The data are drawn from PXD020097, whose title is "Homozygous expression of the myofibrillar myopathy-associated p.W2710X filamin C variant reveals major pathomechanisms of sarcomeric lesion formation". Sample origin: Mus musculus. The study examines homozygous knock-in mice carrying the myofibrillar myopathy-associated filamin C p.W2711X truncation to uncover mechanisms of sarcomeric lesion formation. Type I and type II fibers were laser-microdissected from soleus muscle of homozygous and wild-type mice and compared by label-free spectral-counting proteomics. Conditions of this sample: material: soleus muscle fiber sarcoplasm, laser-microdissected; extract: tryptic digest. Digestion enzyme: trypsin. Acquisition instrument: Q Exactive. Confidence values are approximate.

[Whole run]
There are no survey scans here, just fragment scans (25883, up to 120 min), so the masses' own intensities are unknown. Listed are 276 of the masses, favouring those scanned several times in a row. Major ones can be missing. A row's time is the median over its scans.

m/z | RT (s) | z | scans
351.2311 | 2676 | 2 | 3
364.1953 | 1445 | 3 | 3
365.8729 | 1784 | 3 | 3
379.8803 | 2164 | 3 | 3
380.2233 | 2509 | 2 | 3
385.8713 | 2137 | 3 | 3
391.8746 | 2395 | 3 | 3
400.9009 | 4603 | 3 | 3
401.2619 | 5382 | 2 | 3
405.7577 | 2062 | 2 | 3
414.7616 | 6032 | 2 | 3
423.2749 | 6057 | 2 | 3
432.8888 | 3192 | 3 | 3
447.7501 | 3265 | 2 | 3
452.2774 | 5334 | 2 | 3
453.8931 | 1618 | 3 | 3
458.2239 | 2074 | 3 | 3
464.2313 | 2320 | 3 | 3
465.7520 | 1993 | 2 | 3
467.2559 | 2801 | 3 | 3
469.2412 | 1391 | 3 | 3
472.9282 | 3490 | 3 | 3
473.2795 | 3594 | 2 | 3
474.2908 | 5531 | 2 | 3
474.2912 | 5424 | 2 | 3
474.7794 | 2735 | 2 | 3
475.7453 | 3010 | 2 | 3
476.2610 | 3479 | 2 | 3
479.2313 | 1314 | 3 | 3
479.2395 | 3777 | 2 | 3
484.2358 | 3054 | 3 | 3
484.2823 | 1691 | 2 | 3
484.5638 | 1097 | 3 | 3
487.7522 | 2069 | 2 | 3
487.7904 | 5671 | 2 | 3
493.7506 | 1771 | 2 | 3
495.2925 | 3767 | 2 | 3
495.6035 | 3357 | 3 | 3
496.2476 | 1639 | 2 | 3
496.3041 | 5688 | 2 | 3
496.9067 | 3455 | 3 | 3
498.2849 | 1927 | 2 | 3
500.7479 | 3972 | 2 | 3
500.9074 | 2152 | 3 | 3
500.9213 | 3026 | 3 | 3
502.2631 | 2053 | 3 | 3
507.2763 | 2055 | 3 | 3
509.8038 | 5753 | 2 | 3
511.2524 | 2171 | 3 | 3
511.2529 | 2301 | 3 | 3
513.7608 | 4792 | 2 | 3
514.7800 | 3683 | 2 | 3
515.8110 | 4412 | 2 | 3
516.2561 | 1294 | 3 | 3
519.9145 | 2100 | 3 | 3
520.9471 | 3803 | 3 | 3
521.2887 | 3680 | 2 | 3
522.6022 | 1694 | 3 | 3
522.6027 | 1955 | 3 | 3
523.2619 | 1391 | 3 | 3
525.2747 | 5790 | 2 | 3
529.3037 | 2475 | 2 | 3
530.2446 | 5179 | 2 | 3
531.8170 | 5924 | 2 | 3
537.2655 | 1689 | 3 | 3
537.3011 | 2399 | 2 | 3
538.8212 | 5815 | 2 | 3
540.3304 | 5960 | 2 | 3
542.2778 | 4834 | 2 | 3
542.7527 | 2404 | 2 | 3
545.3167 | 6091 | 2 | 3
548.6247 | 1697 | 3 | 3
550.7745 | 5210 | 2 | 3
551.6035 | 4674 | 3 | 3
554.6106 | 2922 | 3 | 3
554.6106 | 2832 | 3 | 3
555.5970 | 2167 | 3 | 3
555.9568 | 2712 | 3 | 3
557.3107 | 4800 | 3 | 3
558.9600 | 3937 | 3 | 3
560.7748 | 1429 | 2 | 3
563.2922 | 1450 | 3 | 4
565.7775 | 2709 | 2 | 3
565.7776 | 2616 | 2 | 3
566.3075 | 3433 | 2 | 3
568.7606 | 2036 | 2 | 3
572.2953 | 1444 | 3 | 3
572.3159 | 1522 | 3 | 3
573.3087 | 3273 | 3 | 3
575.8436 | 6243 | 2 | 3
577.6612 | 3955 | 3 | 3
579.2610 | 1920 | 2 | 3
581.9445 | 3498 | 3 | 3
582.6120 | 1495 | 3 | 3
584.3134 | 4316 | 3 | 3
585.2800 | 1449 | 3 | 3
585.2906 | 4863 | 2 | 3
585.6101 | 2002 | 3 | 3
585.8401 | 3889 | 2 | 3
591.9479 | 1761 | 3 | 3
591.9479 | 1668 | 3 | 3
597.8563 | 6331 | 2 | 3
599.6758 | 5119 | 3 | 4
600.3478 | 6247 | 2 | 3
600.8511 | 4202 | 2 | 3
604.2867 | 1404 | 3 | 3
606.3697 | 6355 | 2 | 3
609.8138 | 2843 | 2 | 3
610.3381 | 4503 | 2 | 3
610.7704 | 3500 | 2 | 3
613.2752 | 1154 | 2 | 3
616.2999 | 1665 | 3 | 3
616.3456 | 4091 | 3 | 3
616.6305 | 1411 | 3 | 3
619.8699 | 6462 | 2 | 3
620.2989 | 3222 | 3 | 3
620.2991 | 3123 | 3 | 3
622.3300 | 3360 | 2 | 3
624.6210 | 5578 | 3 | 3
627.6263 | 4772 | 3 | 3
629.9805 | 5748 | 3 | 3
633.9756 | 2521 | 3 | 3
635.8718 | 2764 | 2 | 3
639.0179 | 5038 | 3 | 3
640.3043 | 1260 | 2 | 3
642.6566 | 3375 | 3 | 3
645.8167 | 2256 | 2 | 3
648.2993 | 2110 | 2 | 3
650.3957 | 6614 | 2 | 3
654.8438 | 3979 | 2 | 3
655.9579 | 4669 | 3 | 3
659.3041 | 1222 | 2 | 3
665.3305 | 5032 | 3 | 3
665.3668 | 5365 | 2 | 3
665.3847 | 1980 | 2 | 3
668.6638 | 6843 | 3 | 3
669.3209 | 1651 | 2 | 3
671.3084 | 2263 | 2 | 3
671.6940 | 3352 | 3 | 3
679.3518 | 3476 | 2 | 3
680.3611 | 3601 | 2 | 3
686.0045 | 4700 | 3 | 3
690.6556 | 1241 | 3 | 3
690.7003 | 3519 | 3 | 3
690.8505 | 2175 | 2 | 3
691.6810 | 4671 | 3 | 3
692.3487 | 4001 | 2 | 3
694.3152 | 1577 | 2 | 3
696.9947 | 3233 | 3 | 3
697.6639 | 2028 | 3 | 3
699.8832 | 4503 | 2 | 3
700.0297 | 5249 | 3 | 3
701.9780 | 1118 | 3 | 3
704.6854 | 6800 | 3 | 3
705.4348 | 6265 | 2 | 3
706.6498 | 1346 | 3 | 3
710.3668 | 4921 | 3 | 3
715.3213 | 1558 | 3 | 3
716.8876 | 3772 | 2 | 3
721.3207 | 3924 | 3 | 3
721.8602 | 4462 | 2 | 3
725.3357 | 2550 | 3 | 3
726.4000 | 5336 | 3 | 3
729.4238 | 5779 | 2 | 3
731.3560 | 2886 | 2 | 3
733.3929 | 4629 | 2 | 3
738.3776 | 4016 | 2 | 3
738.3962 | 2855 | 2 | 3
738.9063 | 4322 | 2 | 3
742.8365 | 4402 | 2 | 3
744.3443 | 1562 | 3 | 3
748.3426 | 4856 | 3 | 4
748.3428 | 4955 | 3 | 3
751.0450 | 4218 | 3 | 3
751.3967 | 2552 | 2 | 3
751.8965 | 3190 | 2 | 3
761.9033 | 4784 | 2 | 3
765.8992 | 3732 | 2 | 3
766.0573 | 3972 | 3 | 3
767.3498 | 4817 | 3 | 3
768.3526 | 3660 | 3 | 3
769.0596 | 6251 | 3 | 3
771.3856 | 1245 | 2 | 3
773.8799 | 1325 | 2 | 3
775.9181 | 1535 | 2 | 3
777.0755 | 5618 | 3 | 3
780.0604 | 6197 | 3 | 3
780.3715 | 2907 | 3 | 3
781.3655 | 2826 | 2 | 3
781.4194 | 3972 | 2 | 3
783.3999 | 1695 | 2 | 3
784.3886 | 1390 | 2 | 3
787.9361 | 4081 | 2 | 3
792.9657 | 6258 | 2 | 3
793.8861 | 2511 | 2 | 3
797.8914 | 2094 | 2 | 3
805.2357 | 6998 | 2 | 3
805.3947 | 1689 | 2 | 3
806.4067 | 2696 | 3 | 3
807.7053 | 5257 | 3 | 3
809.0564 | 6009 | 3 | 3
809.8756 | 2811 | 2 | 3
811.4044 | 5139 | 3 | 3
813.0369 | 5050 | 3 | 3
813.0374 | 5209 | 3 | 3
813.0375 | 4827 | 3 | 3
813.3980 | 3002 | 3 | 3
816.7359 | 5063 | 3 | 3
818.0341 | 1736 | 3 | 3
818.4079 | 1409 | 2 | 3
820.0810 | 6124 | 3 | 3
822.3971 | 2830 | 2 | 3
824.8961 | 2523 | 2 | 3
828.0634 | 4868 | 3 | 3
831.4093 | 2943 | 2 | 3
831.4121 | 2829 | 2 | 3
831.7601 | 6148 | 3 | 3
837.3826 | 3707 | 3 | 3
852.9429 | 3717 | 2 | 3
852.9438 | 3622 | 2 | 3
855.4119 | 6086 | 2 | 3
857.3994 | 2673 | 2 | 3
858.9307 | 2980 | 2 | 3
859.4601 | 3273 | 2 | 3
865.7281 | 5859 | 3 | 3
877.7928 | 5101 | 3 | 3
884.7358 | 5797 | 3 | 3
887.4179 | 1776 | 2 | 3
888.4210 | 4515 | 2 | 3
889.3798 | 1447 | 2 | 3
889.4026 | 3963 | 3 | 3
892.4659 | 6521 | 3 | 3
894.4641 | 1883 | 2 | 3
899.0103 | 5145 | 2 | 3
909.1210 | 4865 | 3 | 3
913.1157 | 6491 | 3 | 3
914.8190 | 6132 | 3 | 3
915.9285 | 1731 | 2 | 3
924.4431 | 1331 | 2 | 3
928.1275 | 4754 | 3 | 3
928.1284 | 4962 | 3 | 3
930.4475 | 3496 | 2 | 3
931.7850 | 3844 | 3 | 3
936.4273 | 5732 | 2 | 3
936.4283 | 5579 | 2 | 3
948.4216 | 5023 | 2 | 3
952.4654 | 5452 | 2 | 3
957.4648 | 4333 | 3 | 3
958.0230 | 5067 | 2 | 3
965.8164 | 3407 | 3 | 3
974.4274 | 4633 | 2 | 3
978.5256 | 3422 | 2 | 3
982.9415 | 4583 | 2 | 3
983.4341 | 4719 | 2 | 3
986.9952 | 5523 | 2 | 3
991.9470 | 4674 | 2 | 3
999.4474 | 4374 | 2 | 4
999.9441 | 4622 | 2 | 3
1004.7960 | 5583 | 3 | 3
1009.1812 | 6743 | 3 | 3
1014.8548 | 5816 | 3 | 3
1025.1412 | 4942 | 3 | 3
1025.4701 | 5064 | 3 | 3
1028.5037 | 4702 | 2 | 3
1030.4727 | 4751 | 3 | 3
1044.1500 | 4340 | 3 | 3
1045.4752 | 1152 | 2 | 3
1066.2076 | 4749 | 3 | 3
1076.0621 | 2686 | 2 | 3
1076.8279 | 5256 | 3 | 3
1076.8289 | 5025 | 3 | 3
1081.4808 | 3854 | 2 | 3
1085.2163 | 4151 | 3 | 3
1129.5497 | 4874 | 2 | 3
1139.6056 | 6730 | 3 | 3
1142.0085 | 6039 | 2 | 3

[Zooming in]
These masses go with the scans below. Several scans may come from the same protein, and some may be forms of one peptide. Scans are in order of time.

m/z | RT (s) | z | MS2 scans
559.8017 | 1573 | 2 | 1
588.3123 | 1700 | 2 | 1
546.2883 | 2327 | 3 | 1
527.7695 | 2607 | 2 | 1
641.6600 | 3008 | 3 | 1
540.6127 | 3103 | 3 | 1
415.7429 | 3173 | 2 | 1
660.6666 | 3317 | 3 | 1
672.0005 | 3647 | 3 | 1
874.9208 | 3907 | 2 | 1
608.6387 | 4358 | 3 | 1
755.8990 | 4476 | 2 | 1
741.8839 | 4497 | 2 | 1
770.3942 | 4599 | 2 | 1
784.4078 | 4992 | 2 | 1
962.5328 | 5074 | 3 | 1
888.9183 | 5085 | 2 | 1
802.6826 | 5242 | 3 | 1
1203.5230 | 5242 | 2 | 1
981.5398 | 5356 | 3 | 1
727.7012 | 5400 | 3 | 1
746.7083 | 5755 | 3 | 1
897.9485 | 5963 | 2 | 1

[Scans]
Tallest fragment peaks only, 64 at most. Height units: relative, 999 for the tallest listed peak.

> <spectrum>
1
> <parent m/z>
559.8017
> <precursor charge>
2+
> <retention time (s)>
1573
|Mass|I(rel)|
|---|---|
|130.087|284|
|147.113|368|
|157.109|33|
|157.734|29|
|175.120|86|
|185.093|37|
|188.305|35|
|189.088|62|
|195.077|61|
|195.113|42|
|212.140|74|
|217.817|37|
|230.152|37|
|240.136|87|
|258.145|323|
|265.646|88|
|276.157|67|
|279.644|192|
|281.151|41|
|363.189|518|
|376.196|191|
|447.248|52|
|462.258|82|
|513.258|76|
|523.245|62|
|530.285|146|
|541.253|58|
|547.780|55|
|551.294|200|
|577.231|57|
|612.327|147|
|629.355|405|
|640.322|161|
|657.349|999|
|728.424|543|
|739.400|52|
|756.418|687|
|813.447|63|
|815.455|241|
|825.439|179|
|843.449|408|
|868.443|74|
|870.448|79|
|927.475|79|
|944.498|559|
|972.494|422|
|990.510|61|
Match: RSWQVVSEK
Estimated probability: 0.99
Could also be: none
From: Titin (Ttn, A2ASS6)
Peak labels: 130.087 (y_1-NH3) | 147.113 (y_1) | 258.145 (y_2-H2O) | 276.157 (y_2) | 279.644 (b_4 2+) | 363.189 (y_3) | 462.258 (y_4) | 541.253 (b_4-NH3) | 551.294 (parent-NH3 2+) | 629.355 (a_5) | 640.322 (b_5-NH3) | 657.349 (b_5) | 728.424 (a_6) | 756.418 (b_6) | 815.455 (a_7) | 825.439 (b_7-H2O) | 843.449 (b_7) | 944.498 (a_8) | 972.494 (b_8)

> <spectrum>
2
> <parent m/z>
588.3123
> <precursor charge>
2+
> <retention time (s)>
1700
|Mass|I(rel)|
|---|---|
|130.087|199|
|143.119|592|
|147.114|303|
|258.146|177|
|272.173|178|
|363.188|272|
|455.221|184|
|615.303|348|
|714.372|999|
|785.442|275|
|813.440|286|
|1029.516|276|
Relative to scan 1, this peptide measures about 57.02 Da heavier. The peaks in common include scan 1's y_1 and y_3. Moved by the same mass: scan 1's b_5 to 714.372, b_6 to 813.440, b_8 to 1029.516.
Match: (+57.02)-RSWQVVSEK
Estimated probability: 0.60
Could also be: another sequence or form - 0.40
From: Titin (Ttn, A2ASS6), if the peptide is right
Peak labels: 130.087 (y_1-NH3) | 147.114 (y_1) | 258.146 (y_2-H2O) | 363.188 (y_3) | 615.303 (b_4) | 714.372 (b_5) | 785.442 (a_6) | 813.440 (b_6) | 1029.516 (b_8)

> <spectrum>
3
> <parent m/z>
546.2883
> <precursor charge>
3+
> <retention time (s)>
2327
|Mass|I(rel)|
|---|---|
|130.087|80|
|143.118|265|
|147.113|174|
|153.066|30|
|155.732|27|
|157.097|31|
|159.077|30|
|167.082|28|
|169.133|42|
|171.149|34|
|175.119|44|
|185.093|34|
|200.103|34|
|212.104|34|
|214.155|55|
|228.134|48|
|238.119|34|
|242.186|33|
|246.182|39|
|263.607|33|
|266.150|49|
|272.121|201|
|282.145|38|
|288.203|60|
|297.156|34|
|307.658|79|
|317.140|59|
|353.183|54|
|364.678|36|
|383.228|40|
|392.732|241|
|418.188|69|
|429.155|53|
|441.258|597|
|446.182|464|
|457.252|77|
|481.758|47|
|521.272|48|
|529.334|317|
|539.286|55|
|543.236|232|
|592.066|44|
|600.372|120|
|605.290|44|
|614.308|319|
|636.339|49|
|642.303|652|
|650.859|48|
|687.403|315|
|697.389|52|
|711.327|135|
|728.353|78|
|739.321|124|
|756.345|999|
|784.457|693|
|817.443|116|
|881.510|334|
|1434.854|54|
Match: C(+57.02)REPVNPPSAPSVVK
Estimated probability: 0.99
Could also be: none
From: Titin (Ttn, A2ASS6)
Peak labels: 130.087 (y_1-NH3) | 147.113 (y_1) | 157.097 (internal PS-CO) | 159.077 (internal SA) | 167.082 (internal PS-H2O) | 185.093 (internal PS) | 212.104 (internal NP) | 246.182 (y_2) | 263.607 (b_4-NH3 2+) | 272.121 (b_4 2+) | 282.145 (internal PPS) | 317.140 (b_2) | 353.183 (internal PPSA) | 383.228 (internal PSVV) | 392.732 (y_8 2+) | 418.188 (a_3) | 429.155 (b_3-NH3) | 441.258 (y_9 2+) | 446.182 (b_3) | 529.334 (y_5) | 539.286 (internal PSAPSV) | 543.236 (b_4) | 600.372 (y_6) | 614.308 (a_5) | 642.303 (b_5) | 687.403 (y_7) | 728.353 (a_6) | 739.321 (b_6-NH3) | 756.345 (b_6) | 784.457 (y_8) | 881.510 (y_9)

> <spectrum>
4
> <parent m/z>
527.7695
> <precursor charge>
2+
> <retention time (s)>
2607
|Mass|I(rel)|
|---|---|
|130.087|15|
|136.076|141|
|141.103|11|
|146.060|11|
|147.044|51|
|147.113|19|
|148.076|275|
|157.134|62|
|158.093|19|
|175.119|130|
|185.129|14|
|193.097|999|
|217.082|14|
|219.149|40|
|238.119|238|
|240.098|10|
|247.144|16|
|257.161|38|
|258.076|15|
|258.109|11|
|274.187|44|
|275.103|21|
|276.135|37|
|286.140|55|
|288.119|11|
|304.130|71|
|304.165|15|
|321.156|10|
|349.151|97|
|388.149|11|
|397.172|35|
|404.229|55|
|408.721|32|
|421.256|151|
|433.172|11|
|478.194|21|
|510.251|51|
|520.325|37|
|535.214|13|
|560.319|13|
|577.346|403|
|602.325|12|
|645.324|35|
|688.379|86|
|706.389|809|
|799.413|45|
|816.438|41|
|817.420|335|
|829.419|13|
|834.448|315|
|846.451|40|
Match: (+57.02)-YQEGVFVR
Estimated probability: 0.90
Could also be: none
From: Titin (Ttn, A2ASS6)
Peak labels: 136.076 (immonium Y) | 158.093 (y_1-NH3) | 175.119 (y_1) | 193.097 (a_1) | 219.149 (internal VF-CO) | 240.098 (internal QE-H2O) | 247.144 (internal VF) | 257.161 (y_2-NH3) | 258.109 (internal QE) | 274.187 (y_2) | 286.140 (internal EGV) | 304.165 (internal GVF) | 321.156 (a_2) | 349.151 (b_2) | 404.229 (y_3-NH3) | 408.721 (y_7-H2O 2+) | 421.256 (y_3) | 478.194 (b_3) | 520.325 (y_4) | 535.214 (b_4) | 560.319 (y_5-NH3) | 577.346 (y_5) | 688.379 (y_6-H2O) | 706.389 (y_6) | 816.438 (y_7-H2O) | 817.420 (y_7-NH3) | 834.448 (y_7)

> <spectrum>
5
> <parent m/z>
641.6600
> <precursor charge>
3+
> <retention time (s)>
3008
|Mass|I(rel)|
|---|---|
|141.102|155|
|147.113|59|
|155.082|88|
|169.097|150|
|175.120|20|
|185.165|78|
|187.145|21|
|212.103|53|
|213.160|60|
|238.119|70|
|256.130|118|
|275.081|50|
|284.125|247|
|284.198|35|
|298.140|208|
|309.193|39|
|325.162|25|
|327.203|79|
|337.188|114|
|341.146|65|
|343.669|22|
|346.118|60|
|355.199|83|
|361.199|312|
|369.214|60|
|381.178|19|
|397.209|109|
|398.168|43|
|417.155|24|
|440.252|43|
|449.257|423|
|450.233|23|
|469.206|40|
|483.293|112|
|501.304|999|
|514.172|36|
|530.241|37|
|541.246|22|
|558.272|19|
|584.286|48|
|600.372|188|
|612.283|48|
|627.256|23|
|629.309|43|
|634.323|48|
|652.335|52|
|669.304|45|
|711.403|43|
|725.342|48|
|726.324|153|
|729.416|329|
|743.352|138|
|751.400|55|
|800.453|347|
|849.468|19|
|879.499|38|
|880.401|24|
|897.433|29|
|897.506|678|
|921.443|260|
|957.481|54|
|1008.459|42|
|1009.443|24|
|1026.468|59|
Match: VLAC(+57.02)NAGGPGEPAEVPGTVK
Estimated probability: 0.99
Could also be: none
From: Titin (Ttn, A2ASS6)
Peak labels: 141.102 (internal PA-CO) | 147.113 (y_1) | 155.082 (internal GP) | 169.097 (internal PA) | 185.165 (a_2) | 212.103 (internal GGP) | 213.160 (b_2) | 238.119 (internal PGT-H2O) | 256.130 (internal PGT) | 275.081 (internal C(+57.02)N) | 284.125 (internal PGE) | 284.198 (b_3) | 298.140 (internal EPA) | 341.146 (internal GPGE) | 346.118 (internal AC(+57.02)N) | 355.199 (internal VPGT) | 381.178 (internal PGEP) | 397.209 (internal PAEV) | 417.155 (internal AC(+57.02)NA) | 440.252 (y_9-H2O 2+) | 449.257 (y_9 2+) | 483.293 (y_5-H2O) | 501.304 (y_5) | 541.246 (b_5-NH3) | 558.272 (b_5) | 600.372 (y_6) | 612.283 (b_6-NH3) | 629.309 (b_6) | 669.304 (b_7-NH3) | 711.403 (y_7-H2O) | 725.342 (b_8-H2O) | 726.324 (b_8-NH3) | 729.416 (y_7) | 743.352 (b_8) | 800.453 (y_8) | 879.499 (y_9-H2O) | 880.401 (b_10-NH3) | 897.433 (b_10) | 897.506 (y_9) | 1008.459 (b_11-H2O) | 1009.443 (b_11-NH3) | 1026.468 (b_11)

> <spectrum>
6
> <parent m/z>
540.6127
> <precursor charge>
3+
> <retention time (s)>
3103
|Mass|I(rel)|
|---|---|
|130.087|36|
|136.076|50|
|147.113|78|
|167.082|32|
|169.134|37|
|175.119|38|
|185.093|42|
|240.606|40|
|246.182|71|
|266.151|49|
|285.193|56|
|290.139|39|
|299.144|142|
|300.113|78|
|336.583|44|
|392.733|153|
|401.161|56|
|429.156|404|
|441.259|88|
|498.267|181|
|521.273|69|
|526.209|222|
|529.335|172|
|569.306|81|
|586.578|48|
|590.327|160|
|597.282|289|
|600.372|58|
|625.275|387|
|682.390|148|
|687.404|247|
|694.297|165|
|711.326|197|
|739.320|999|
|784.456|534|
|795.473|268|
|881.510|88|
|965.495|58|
Against scan 3, this peptide measures about 17.03 Da lighter. Recurring here: that scan's y_2, y_5, y_6, y_7, y_8, y_8 2+, y_9 and y_9 2+. Shifted by that mass: that scan's b_2 to 300.113, b_3 to 429.156, b_4 to 526.209, b_5 to 625.275, b_6 to 739.320.
Match: C(+39.99)REPVNPPSAPSVVK
Estimated probability: 0.75
Could also be: another sequence or form - 0.25
From: Titin (Ttn, A2ASS6), if the peptide is right
Peak labels: 130.087 (y_1-NH3) | 147.113 (y_1) | 167.082 (internal PS-H2O) | 185.093 (internal PS) | 246.182 (y_2) | 300.113 (b_2) | 392.733 (y_8 2+) | 401.161 (a_3) | 429.156 (b_3) | 441.259 (y_9 2+) | 526.209 (b_4) | 529.335 (y_5) | 597.282 (a_5) | 600.372 (y_6) | 625.275 (b_5) | 687.404 (y_7) | 711.326 (a_6) | 739.320 (b_6) | 784.456 (y_8) | 881.510 (y_9)

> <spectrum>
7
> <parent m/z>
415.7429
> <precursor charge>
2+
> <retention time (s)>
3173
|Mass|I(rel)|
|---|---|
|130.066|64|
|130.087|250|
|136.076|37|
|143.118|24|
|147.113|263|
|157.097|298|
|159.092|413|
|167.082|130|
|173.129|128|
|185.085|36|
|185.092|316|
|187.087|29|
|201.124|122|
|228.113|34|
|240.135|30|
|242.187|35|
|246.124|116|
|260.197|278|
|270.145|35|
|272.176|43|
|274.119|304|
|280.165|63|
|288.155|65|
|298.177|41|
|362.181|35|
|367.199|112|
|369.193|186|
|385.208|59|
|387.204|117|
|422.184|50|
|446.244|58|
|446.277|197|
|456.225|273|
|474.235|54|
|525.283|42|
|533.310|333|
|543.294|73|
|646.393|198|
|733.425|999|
Match: PSISWLK
Estimated probability: 0.99
Could also be: none
From: Titin (Ttn, A2ASS6) (or a close relative)
Peak labels: 130.087 (y_1-NH3) | 147.113 (y_1) | 157.097 (a_2) | 159.092 (immonium W) | 167.082 (b_2-H2O) | 173.129 (internal SI-CO) | 185.092 (b_2) | 201.124 (internal SI) | 242.187 (y_2-H2O) | 246.124 (internal SW-CO) | 260.197 (y_2) | 270.145 (internal SIS-H2O) | 274.119 (internal SW) | 280.165 (b_3-H2O) | 288.155 (internal SIS) | 298.177 (b_3) | 367.199 (b_4-H2O) | 369.193 (internal ISW-H2O) | 385.208 (b_4) | 387.204 (internal ISW) | 446.277 (y_3) | 474.235 (internal SISW) | 533.310 (y_4) | 646.393 (y_5) | 733.425 (y_6)

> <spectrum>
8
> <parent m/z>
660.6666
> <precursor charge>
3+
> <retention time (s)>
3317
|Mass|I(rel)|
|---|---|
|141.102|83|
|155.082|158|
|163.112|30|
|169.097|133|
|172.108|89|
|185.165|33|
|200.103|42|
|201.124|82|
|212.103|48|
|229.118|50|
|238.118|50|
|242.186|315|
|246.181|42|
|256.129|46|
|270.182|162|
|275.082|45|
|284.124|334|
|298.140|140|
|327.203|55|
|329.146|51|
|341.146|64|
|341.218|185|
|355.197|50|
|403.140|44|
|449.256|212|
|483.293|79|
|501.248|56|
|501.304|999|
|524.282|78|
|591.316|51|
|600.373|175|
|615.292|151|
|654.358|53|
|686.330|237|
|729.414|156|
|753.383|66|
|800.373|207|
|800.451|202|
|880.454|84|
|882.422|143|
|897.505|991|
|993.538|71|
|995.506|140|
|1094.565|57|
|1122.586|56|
Compared with scan 5, this peptide measures about 57.02 Da heavier. Recurring here: scan 5's y_5, y_6, y_7, y_8, y_9 and y_9 2+. Shifted by that mass: scan 5's b_2 to 270.182, b_3 to 341.218, b_5 to 615.292, b_6 to 686.330, b_8 to 800.373.
Match: (+57.02)-VLAC(+57.02)NAGGPGEPAEVPGTVK
Estimated probability: 0.75
Could also be: another sequence or form - 0.25
From: Titin (Ttn, A2ASS6), if the peptide is right
Peak labels: 141.102 (internal PA-CO) | 155.082 (internal GP) | 169.097 (internal PA) | 201.124 (internal TV) | 212.103 (internal GGP) | 229.118 (internal EV) | 238.118 (internal PGT-H2O) | 242.186 (a_2) | 246.181 (y_2) | 256.129 (internal PGT) | 270.182 (b_2) | 275.082 (internal C(+57.02)N) | 284.124 (internal PGE) | 298.140 (internal EPA) | 341.146 (internal GPGE) | 341.218 (b_3) | 355.197 (internal VPGT) | 403.140 (internal C(+57.02)NAG) | 449.256 (y_9 2+) | 483.293 (y_5-H2O) | 501.248 (b_4) | 501.304 (y_5) | 600.373 (y_6) | 615.292 (b_5) | 686.330 (b_6) | 729.414 (y_7) | 800.373 (b_8) | 800.451 (y_8) | 897.505 (y_9)

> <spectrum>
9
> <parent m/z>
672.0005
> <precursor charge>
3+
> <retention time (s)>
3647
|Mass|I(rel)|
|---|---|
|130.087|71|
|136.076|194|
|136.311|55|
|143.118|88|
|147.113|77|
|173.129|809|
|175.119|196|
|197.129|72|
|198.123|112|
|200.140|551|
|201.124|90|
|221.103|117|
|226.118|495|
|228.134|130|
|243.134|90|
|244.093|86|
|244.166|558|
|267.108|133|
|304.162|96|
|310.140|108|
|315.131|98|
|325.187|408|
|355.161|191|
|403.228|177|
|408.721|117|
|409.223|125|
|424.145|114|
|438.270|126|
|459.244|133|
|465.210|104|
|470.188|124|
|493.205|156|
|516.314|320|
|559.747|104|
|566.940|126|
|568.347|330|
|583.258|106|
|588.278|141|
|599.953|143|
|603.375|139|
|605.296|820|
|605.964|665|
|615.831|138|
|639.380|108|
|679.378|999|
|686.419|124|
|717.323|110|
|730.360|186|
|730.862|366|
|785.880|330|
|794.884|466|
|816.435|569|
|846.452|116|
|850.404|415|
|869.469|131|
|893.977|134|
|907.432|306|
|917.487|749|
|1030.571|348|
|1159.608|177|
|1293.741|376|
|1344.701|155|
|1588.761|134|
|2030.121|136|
Match: SLPQEDGGAEITHYIVER
Estimated probability: 0.99
Could also be: none
From: Titin (Ttn, A2ASS6)
Peak labels: 136.076 (immonium Y) | 173.129 (a_2) | 175.119 (y_1) | 198.123 (internal PQ-CO) | 201.124 (b_2) | 226.118 (internal PQ) | 243.134 (internal EI) | 304.162 (y_2) | 315.131 (internal GGAE) | 355.161 (internal PQE) | 403.228 (y_3) | 408.721 (y_6 2+) | 459.244 (y_7 2+) | 470.188 (internal PQED) | 516.314 (y_4) | 605.296 (y_16 3+) | 615.831 (y_10 2+) | 679.378 (y_5) | 730.360 (y_13 2+) | 785.880 (y_14-H2O 2+) | 794.884 (y_14 2+) | 816.435 (y_6) | 850.404 (y_15-NH3 2+) | 907.432 (y_16 2+) | 917.487 (y_7) | 1030.571 (y_8) | 1159.608 (y_9) | 1344.701 (y_12) | 1588.761 (y_14)

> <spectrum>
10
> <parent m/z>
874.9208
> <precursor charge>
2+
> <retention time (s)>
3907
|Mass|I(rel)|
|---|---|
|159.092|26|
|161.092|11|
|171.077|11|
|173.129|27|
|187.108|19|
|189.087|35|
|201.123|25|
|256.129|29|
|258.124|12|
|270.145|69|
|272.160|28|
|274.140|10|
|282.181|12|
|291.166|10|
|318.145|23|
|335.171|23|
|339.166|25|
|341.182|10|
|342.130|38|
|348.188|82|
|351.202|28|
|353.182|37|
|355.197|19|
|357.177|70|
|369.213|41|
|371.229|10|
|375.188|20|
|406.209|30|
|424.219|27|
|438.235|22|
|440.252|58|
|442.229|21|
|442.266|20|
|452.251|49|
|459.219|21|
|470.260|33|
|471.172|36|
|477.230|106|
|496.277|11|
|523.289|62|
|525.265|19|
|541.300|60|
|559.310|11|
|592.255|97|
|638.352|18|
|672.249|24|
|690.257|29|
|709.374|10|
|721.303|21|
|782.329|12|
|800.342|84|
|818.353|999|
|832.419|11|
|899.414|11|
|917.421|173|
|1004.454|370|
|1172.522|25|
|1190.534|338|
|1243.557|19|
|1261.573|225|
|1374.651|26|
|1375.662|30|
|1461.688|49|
Match: TSVSLAWSVPEDEGGSK
Estimated probability: 0.99
Could also be: none
From: Titin (Ttn, A2ASS6)
Peak labels: 159.092 (immonium W) | 161.092 (a_2) | 171.077 (b_2-H2O) | 173.129 (internal SL-CO) | 187.108 (internal SV) | 189.087 (b_2) | 201.123 (internal SL) | 258.124 (internal AW) | 270.145 (b_3-H2O) | 272.160 (internal SLA) | 274.140 (y_3-NH3) | 291.166 (y_3) | 342.130 (internal PED) | 348.188 (y_4) | 357.177 (b_4-H2O) | 371.229 (internal VSLA) | 375.188 (b_4) | 459.219 (y_9 2+) | 470.260 (b_5-H2O) | 471.172 (internal PEDE) | 477.230 (y_5) | 541.300 (b_6-H2O) | 559.310 (b_6) | 592.255 (y_6) | 721.303 (y_7) | 800.342 (y_8-H2O) | 818.353 (y_8) | 832.419 (b_8) | 899.414 (y_9-H2O) | 917.421 (y_9) | 1004.454 (y_10) | 1172.522 (y_11-H2O) | 1190.534 (y_11) | 1243.557 (y_12-H2O) | 1261.573 (y_12) | 1374.651 (y_13) | 1375.662 (y_13 isotope) | 1461.688 (y_14)

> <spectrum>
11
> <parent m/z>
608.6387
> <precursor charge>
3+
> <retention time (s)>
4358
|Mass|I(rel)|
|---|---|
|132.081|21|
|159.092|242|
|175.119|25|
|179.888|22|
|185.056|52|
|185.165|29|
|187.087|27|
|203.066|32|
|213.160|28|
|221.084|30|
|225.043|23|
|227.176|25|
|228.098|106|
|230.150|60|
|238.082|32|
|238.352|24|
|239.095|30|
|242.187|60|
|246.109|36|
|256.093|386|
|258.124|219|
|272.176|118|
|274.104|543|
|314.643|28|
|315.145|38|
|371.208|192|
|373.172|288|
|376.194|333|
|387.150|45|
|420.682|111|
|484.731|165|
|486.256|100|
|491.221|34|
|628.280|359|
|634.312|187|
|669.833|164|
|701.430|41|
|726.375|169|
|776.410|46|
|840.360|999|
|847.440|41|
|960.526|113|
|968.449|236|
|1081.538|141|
Match: (+27.99)-SSAVLAWLKPDHDGGSR
Estimated probability: 0.80
Could also be: another sequence or form - 0.20
From: Titin (Ttn, A2ASS6), if the peptide is right
Peak labels: 159.092 (immonium W) | 175.119 (y_1) | 185.056 (b_2-H2O) | 185.165 (internal VL-CO) | 203.066 (b_2) | 213.160 (internal VL) | 242.187 (internal LK) | 246.109 (a_3) | 256.093 (b_3-H2O) | 258.124 (internal AW) | 274.104 (b_3) | 314.643 (y_6 2+) | 371.208 (internal LAW) | 373.172 (b_4) | 376.194 (y_4) | 420.682 (y_8 2+) | 484.731 (y_9 2+) | 486.256 (b_5) | 491.221 (y_5) | 628.280 (y_6) | 634.312 (y_11 2+) | 669.833 (y_12 2+) | 726.375 (y_13 2+) | 840.360 (y_8) | 968.449 (y_9) | 1081.538 (y_10)

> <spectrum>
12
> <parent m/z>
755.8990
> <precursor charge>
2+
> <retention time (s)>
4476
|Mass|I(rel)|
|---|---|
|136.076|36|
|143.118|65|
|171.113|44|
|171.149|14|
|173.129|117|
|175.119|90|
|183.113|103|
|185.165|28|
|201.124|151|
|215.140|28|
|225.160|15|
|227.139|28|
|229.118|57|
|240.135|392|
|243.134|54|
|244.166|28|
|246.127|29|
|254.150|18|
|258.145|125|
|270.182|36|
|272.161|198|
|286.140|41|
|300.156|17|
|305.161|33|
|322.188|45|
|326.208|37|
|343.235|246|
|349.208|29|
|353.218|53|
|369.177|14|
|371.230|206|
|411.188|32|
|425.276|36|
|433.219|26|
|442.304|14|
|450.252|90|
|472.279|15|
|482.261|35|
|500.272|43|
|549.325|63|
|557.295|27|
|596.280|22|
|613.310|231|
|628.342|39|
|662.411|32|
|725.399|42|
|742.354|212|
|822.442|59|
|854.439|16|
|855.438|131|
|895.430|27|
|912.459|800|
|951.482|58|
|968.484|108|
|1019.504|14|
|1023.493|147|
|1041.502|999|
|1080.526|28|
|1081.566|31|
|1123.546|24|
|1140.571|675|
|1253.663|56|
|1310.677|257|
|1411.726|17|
Match: VTGLVEGLEYQFR
Estimated probability: 0.99
Could also be: none
From: Titin (Ttn, A2ASS6)
Peak labels: 136.076 (immonium Y) | 143.118 (internal GL-CO) | 171.113 (internal GL) | 173.129 (a_2) | 175.119 (y_1) | 183.113 (b_2-H2O) | 201.124 (b_2) | 215.140 (internal LE-CO) | 229.118 (internal VE) | 240.135 (b_3-H2O) | 243.134 (internal LE) | 254.150 (internal TGL-H2O) | 258.145 (b_3) | 270.182 (internal GLV) | 272.161 (internal TGL) | 286.140 (internal VEG) | 300.156 (internal EGL) | 305.161 (y_2-NH3) | 322.188 (y_2) | 343.235 (a_4) | 353.218 (b_4-H2O) | 371.230 (b_4) | 433.219 (y_3-NH3) | 596.280 (y_4-NH3) | 613.310 (y_4) | 742.354 (y_5) | 855.438 (y_6) | 895.430 (y_7-NH3) | 912.459 (y_7) | 1023.493 (y_8-H2O) | 1041.502 (y_8) | 1123.546 (y_9-NH3) | 1140.571 (y_9) | 1253.663 (y_10) | 1310.677 (y_11) | 1411.726 (y_12)

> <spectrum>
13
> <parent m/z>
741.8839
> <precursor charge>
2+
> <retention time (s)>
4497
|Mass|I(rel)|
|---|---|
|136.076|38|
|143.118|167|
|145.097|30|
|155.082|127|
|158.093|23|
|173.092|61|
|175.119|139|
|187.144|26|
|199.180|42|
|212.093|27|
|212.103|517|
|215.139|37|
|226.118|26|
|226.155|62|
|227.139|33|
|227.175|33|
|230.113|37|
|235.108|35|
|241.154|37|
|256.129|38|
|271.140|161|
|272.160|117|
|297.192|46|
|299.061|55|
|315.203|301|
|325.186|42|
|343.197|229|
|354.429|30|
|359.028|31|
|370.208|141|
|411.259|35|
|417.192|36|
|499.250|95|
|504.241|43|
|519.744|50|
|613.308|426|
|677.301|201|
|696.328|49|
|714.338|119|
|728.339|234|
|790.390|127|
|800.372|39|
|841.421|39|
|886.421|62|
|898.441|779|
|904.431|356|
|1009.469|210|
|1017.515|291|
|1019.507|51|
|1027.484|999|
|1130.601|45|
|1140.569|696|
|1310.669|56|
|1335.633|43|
Match: ATGLIEGLDYQFR
Estimated probability: 0.99
Could also be: none
From: Titin (Ttn, A2ASS6)
Peak labels: 136.076 (immonium Y) | 145.097 (a_2) | 155.082 (b_2-H2O) | 158.093 (y_1-NH3) | 173.092 (b_2) | 175.119 (y_1) | 199.180 (internal LI-CO) | 212.103 (b_3-H2O) | 227.175 (internal LI) | 230.113 (b_3) | 272.160 (internal TGL) | 315.203 (a_4) | 325.186 (b_4-H2O) | 343.197 (b_4) | 613.308 (y_4) | 728.339 (y_5) | 841.421 (y_6) | 898.441 (y_7) | 1009.469 (y_8-H2O) | 1027.484 (y_8) | 1140.569 (y_9) | 1310.669 (y_11)

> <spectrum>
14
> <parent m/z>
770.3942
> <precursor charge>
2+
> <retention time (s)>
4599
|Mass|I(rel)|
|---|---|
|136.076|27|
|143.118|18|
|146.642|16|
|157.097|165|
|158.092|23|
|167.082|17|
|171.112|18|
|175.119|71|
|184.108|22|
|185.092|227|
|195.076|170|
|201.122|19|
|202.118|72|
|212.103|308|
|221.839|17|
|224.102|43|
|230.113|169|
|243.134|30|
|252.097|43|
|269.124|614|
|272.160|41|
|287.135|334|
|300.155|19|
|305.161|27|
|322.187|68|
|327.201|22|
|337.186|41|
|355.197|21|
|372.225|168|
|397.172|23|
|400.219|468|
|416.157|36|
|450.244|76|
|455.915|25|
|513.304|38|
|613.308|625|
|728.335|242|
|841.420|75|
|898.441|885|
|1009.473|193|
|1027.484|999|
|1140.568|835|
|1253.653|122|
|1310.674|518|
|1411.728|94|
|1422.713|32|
Compared with scan 13, the neutral mass is about 57.02 Da heavier. Shared peaks include that scan's y_1, y_4, y_5, y_6, y_7, y_8, y_9 and y_11. Shifted by that mass: scan 13's b_2 to 230.113, b_3 to 287.135, b_4 to 400.219.
Match: (+57.02)-ATGLIEGLDYQFR
Estimated probability: 0.85
Could also be: another sequence or form - 0.15
From: Titin (Ttn, A2ASS6)
Peak labels: 136.076 (immonium Y) | 143.118 (internal GL-CO) | 158.092 (y_1-NH3) | 171.112 (internal GL) | 175.119 (y_1) | 202.118 (a_2) | 212.103 (b_2-H2O) | 230.113 (b_2) | 243.134 (internal IE) | 269.124 (b_3-H2O) | 272.160 (internal TGL) | 287.135 (b_3) | 300.155 (internal IEG) | 305.161 (y_2-NH3) | 322.187 (y_2) | 372.225 (a_4) | 400.219 (b_4) | 450.244 (y_3) | 513.304 (b_5) | 613.308 (y_4) | 728.335 (y_5) | 841.420 (y_6) | 898.441 (y_7) | 1009.473 (y_8-H2O) | 1027.484 (y_8) | 1140.568 (y_9) | 1253.653 (y_10) | 1310.674 (y_11) | 1411.728 (y_12)

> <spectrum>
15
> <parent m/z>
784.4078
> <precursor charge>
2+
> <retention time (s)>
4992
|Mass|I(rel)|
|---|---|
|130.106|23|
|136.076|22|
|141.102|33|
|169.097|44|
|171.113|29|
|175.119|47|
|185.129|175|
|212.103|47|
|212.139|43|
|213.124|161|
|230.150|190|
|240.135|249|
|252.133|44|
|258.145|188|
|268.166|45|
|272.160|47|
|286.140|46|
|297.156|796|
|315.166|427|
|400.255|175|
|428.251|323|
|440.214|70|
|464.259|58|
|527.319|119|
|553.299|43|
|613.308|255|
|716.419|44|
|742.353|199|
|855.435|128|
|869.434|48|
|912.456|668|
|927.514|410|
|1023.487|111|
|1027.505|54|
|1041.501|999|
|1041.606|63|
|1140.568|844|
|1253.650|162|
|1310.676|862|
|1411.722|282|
Against scan 12, this peptide measures about 57.02 Da heavier. The peaks in common include scan 12's y_5, y_6, y_7, y_8, y_9, y_10, y_11 and y_12. Moved by the same mass: scan 12's b_2 to 258.145, b_3 to 315.166, b_4 to 428.251.
Match: (+57.02)-VTGLVEGLEYQFR
Estimated probability: 0.85
Could also be: another sequence or form - 0.15
From: Titin (Ttn, A2ASS6)
Peak labels: 136.076 (immonium Y) | 171.113 (internal GL) | 175.119 (y_1) | 230.150 (a_2) | 240.135 (b_2-H2O) | 258.145 (b_2) | 272.160 (internal TGL) | 286.140 (internal VEG) | 297.156 (b_3-H2O) | 315.166 (b_3) | 400.255 (a_4) | 428.251 (b_4) | 527.319 (b_5) | 613.308 (y_4) | 742.353 (y_5) | 855.435 (y_6) | 912.456 (y_7) | 1023.487 (y_8-H2O) | 1041.501 (y_8) | 1140.568 (y_9) | 1253.650 (y_10) | 1310.676 (y_11) | 1411.722 (y_12)

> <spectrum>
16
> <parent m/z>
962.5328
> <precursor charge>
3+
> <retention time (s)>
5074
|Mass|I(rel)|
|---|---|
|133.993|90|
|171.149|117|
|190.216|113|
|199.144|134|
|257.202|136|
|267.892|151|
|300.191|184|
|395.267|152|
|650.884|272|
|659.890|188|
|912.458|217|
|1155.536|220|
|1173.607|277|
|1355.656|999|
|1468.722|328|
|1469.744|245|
Match: VVTLKPTVLEHTVISLNEGEQYLFR
Estimated probability: 0.90
Could also be: none
From: Titin (Ttn, A2ASS6)
Peak labels: 171.149 (a_2) | 199.144 (b_2) | 300.191 (b_3) | 395.267 (b_4-H2O) | 650.884 (b_12-H2O 2+) | 659.890 (b_12 2+) | 912.458 (y_7) | 1155.536 (y_9) | 1355.656 (y_11) | 1468.722 (y_12)

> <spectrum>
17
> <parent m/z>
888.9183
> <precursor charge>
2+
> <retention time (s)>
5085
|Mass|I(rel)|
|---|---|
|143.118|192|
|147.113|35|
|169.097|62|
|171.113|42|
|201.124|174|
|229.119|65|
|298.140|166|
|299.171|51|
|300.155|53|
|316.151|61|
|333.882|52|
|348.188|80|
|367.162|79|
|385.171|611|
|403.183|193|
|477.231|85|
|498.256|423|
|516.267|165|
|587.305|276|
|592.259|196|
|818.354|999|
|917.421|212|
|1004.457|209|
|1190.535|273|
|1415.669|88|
Against scan 10, the neutral mass is about 28.00 Da heavier. The peaks in common include that scan's y_4, y_5, y_6, y_8, y_9, y_10 and y_11. Shifted by that mass: that scan's b_4 to 403.183, b_6 to 587.305.
Match: (+27.99)-TSVSLAWSVPEDEGGSK
Estimated probability: 0.90
Could also be: none
From: Titin (Ttn, A2ASS6)
Peak labels: 147.113 (y_1) | 201.124 (internal SL) | 298.140 (b_3-H2O) | 316.151 (b_3) | 348.188 (y_4) | 385.171 (b_4-H2O) | 403.183 (b_4) | 477.231 (y_5) | 498.256 (b_5-H2O) | 516.267 (b_5) | 587.305 (b_6) | 592.259 (y_6) | 818.354 (y_8) | 917.421 (y_9) | 1004.457 (y_10) | 1190.535 (y_11)

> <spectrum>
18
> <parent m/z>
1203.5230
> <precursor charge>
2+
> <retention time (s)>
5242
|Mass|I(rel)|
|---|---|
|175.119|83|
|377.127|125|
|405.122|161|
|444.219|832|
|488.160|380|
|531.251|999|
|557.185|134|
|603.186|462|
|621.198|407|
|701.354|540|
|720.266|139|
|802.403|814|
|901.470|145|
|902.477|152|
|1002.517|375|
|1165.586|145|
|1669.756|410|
Match: C(+57.02)NFTDVSEC(+57.02)QYTVTGLSPGDR
Estimated probability: 0.90
Could also be: none
From: Titin (Ttn, A2ASS6)
Peak labels: 175.119 (y_1) | 405.122 (b_3-NH3) | 444.219 (y_4) | 531.251 (y_5) | 621.198 (b_5-NH3) | 701.354 (y_7) | 720.266 (b_6-NH3) | 802.403 (y_8) | 901.470 (y_9) | 902.477 (y_9 isotope) | 1002.517 (y_10) | 1165.586 (y_11) | 1669.756 (y_15)

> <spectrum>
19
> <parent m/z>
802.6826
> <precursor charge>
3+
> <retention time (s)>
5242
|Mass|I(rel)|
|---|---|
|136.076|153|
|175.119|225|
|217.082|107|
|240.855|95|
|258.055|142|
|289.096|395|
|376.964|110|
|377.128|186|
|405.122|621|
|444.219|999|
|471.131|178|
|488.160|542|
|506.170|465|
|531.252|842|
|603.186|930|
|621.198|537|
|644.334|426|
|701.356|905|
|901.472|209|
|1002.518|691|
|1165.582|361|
The same neutral mass as scan 18, at another charge and at about the same time. Shared peaks include that scan's y_1, y_4, y_5, y_7, y_9, y_10 and y_11.
Match: C(+57.02)NFTDVSEC(+57.02)QYTVTGLSPGDR
Estimated probability: 0.90
Could also be: none
From: Titin (Ttn, A2ASS6)
Peak labels: 136.076 (immonium Y) | 175.119 (y_1) | 217.082 (internal TD) | 258.055 (b_2-NH3) | 289.096 (internal C(+57.02)Q) | 405.122 (b_3-NH3) | 444.219 (y_4) | 506.170 (b_4-NH3) | 531.252 (y_5) | 621.198 (b_5-NH3) | 644.334 (y_6) | 701.356 (y_7) | 901.472 (y_9) | 1002.518 (y_10) | 1165.582 (y_11)

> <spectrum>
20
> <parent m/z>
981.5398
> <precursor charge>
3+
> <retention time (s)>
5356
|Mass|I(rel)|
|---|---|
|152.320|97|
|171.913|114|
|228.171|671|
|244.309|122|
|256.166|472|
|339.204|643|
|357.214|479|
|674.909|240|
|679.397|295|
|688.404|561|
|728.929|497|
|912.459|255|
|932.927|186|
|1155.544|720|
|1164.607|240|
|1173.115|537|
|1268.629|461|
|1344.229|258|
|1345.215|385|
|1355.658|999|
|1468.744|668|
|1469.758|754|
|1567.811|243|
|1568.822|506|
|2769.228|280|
Match: (+57.02)-VVTLKPTVLEHTVISLNEGEQYLFR
Estimated probability: 0.35
Could also be: another sequence or form - 0.65
From: Titin (Ttn, A2ASS6), if the peptide is right
Peak labels: 228.171 (a_2) | 256.166 (b_2) | 339.204 (b_3-H2O) | 357.214 (b_3) | 679.397 (b_12-H2O 2+) | 688.404 (b_12 2+) | 728.929 (b_13-H2O 2+) | 912.459 (y_7) | 1155.544 (y_9) | 1173.115 (y_20 2+) | 1268.629 (y_10) | 1344.229 (y_23 2+) | 1355.658 (y_11) | 1468.744 (y_12) | 1469.758 (y_12 isotope) | 1567.811 (y_13)

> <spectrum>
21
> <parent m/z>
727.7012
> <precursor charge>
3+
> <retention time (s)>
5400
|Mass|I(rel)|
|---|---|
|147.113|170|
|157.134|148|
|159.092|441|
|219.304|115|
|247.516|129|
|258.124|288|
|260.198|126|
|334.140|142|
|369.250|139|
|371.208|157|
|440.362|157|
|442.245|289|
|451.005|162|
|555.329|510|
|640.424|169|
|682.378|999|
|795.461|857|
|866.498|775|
Match: LAWALIEDNC(+57.02)EALSYTAIK
Estimated probability: 0.90
Could also be: none
From: Titin (Ttn, A2ASS6)
Peak labels: 147.113 (y_1) | 157.134 (a_2) | 159.092 (immonium W) | 258.124 (internal AW) | 260.198 (y_2) | 371.208 (b_3) | 442.245 (b_4) | 555.329 (b_5) | 682.378 (y_6) | 795.461 (y_7) | 866.498 (y_8)

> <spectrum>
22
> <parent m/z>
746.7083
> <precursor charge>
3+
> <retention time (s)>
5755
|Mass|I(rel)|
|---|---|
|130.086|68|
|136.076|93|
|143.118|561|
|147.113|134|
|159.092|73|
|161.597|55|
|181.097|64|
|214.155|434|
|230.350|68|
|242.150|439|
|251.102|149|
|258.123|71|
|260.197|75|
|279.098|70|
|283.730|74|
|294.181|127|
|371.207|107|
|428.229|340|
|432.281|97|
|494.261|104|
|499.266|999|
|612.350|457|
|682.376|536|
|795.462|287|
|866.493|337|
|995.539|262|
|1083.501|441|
Relative to scan 21, this peptide measures about 57.02 Da heavier. The peaks in common include scan 21's y_1, y_2, y_6, y_7 and y_8. Moved by the same mass: scan 21's b_3 to 428.229, b_4 to 499.266, b_5 to 612.350.
Match: (+57.02)-LAWALIEDNC(+57.02)EALSYTAIK
Estimated probability: 0.75
Could also be: another sequence or form - 0.25
From: Titin (Ttn, A2ASS6), if the peptide is right
Peak labels: 130.086 (y_1-NH3) | 136.076 (immonium Y) | 143.118 (a_1) | 147.113 (y_1) | 159.092 (immonium W) | 214.155 (a_2) | 242.150 (b_2) | 251.102 (internal SY) | 258.123 (internal AW) | 260.197 (y_2) | 371.207 (internal WAL) | 428.229 (b_3) | 432.281 (y_4) | 499.266 (b_4) | 612.350 (b_5) | 682.376 (y_6) | 795.462 (y_7) | 866.493 (y_8) | 995.539 (y_9)

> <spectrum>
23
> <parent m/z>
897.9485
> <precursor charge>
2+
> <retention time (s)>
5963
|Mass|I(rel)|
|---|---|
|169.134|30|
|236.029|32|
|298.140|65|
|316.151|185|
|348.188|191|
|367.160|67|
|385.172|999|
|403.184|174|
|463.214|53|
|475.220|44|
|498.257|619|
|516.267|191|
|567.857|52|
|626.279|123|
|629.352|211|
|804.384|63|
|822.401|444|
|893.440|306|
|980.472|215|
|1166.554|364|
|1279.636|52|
Match: (+27.99)-STVSLIWSAPVYDGGSK
Estimated probability: 0.85
Could also be: another sequence or form - 0.15
From: Titin (Ttn, A2ASS6)
Peak labels: 298.140 (b_3-H2O) | 316.151 (b_3) | 348.188 (y_4) | 385.172 (b_4-H2O) | 403.184 (b_4) | 463.214 (y_5) | 475.220 (internal PVYD) | 498.257 (b_5-H2O) | 516.267 (b_5) | 626.279 (y_6) | 629.352 (b_6) | 804.384 (y_8-H2O) | 822.401 (y_8) | 893.440 (y_9) | 980.472 (y_10) | 1166.554 (y_11) | 1279.636 (y_12)

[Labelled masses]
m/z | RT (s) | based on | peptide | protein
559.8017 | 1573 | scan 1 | RSWQVVSEK | Ttn
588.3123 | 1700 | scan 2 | (+57.02)-RSWQVVSEK (uncertain) | Ttn, if the peptide is right
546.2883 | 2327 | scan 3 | C(+57.02)REPVNPPSAPSVVK | Ttn
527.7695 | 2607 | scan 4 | (+57.02)-YQEGVFVR | Ttn
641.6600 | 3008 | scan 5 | VLAC(+57.02)NAGGPGEPAEVPGTVK | Ttn
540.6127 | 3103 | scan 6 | C(+39.99)REPVNPPSAPSVVK (uncertain) | Ttn, if the peptide is right
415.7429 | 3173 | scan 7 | PSISWLK | Ttn (or a close relative)
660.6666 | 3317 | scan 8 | (+57.02)-VLAC(+57.02)NAGGPGEPAEVPGTVK (uncertain) | Ttn, if the peptide is right
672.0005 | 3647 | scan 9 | SLPQEDGGAEITHYIVER | Ttn
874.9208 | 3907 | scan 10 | TSVSLAWSVPEDEGGSK | Ttn
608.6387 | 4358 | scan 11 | (+27.99)-SSAVLAWLKPDHDGGSR (uncertain) | Ttn, if the peptide is right
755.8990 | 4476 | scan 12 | VTGLVEGLEYQFR | Ttn
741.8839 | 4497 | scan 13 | ATGLIEGLDYQFR | Ttn
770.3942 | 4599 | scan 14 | (+57.02)-ATGLIEGLDYQFR | Ttn
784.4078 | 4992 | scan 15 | (+57.02)-VTGLVEGLEYQFR | Ttn
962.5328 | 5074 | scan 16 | VVTLKPTVLEHTVISLNEGEQYLFR | Ttn
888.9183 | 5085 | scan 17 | (+27.99)-TSVSLAWSVPEDEGGSK | Ttn
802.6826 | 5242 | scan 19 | C(+57.02)NFTDVSEC(+57.02)QYTVTGLSPGDR | Ttn
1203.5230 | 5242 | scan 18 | C(+57.02)NFTDVSEC(+57.02)QYTVTGLSPGDR | Ttn
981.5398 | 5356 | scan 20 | (+57.02)-VVTLKPTVLEHTVISLNEGEQYLFR (only a guess) | Ttn, if the peptide is right
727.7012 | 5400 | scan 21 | LAWALIEDNC(+57.02)EALSYTAIK | Ttn
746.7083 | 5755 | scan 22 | (+57.02)-LAWALIEDNC(+57.02)EALSYTAIK (uncertain) | Ttn, if the peptide is right
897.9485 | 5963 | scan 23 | (+27.99)-STVSLIWSAPVYDGGSK | Ttn

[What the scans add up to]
- Scans 1, 3, 4, 5, 7, 9, 10, 12, 13, 14, 15, 16, 17, 18, 19, 21 and 23: 13 peptides of Titin (Ttn, A2ASS6). These scans cover residues 29382-29388, 29607-29619, 29692-29712, 29886-29904, 30036-30050, 30282-30290, 30691-30703, 30742-30758, 30951-30968, 31473-31497, 31836-31852, 31896-31915 and 31931-31938 of its 35213 residues. 1 of the peptides could also come from a close relative. Scans 2, 6, 8, 11, 20 and 22 may belong here too.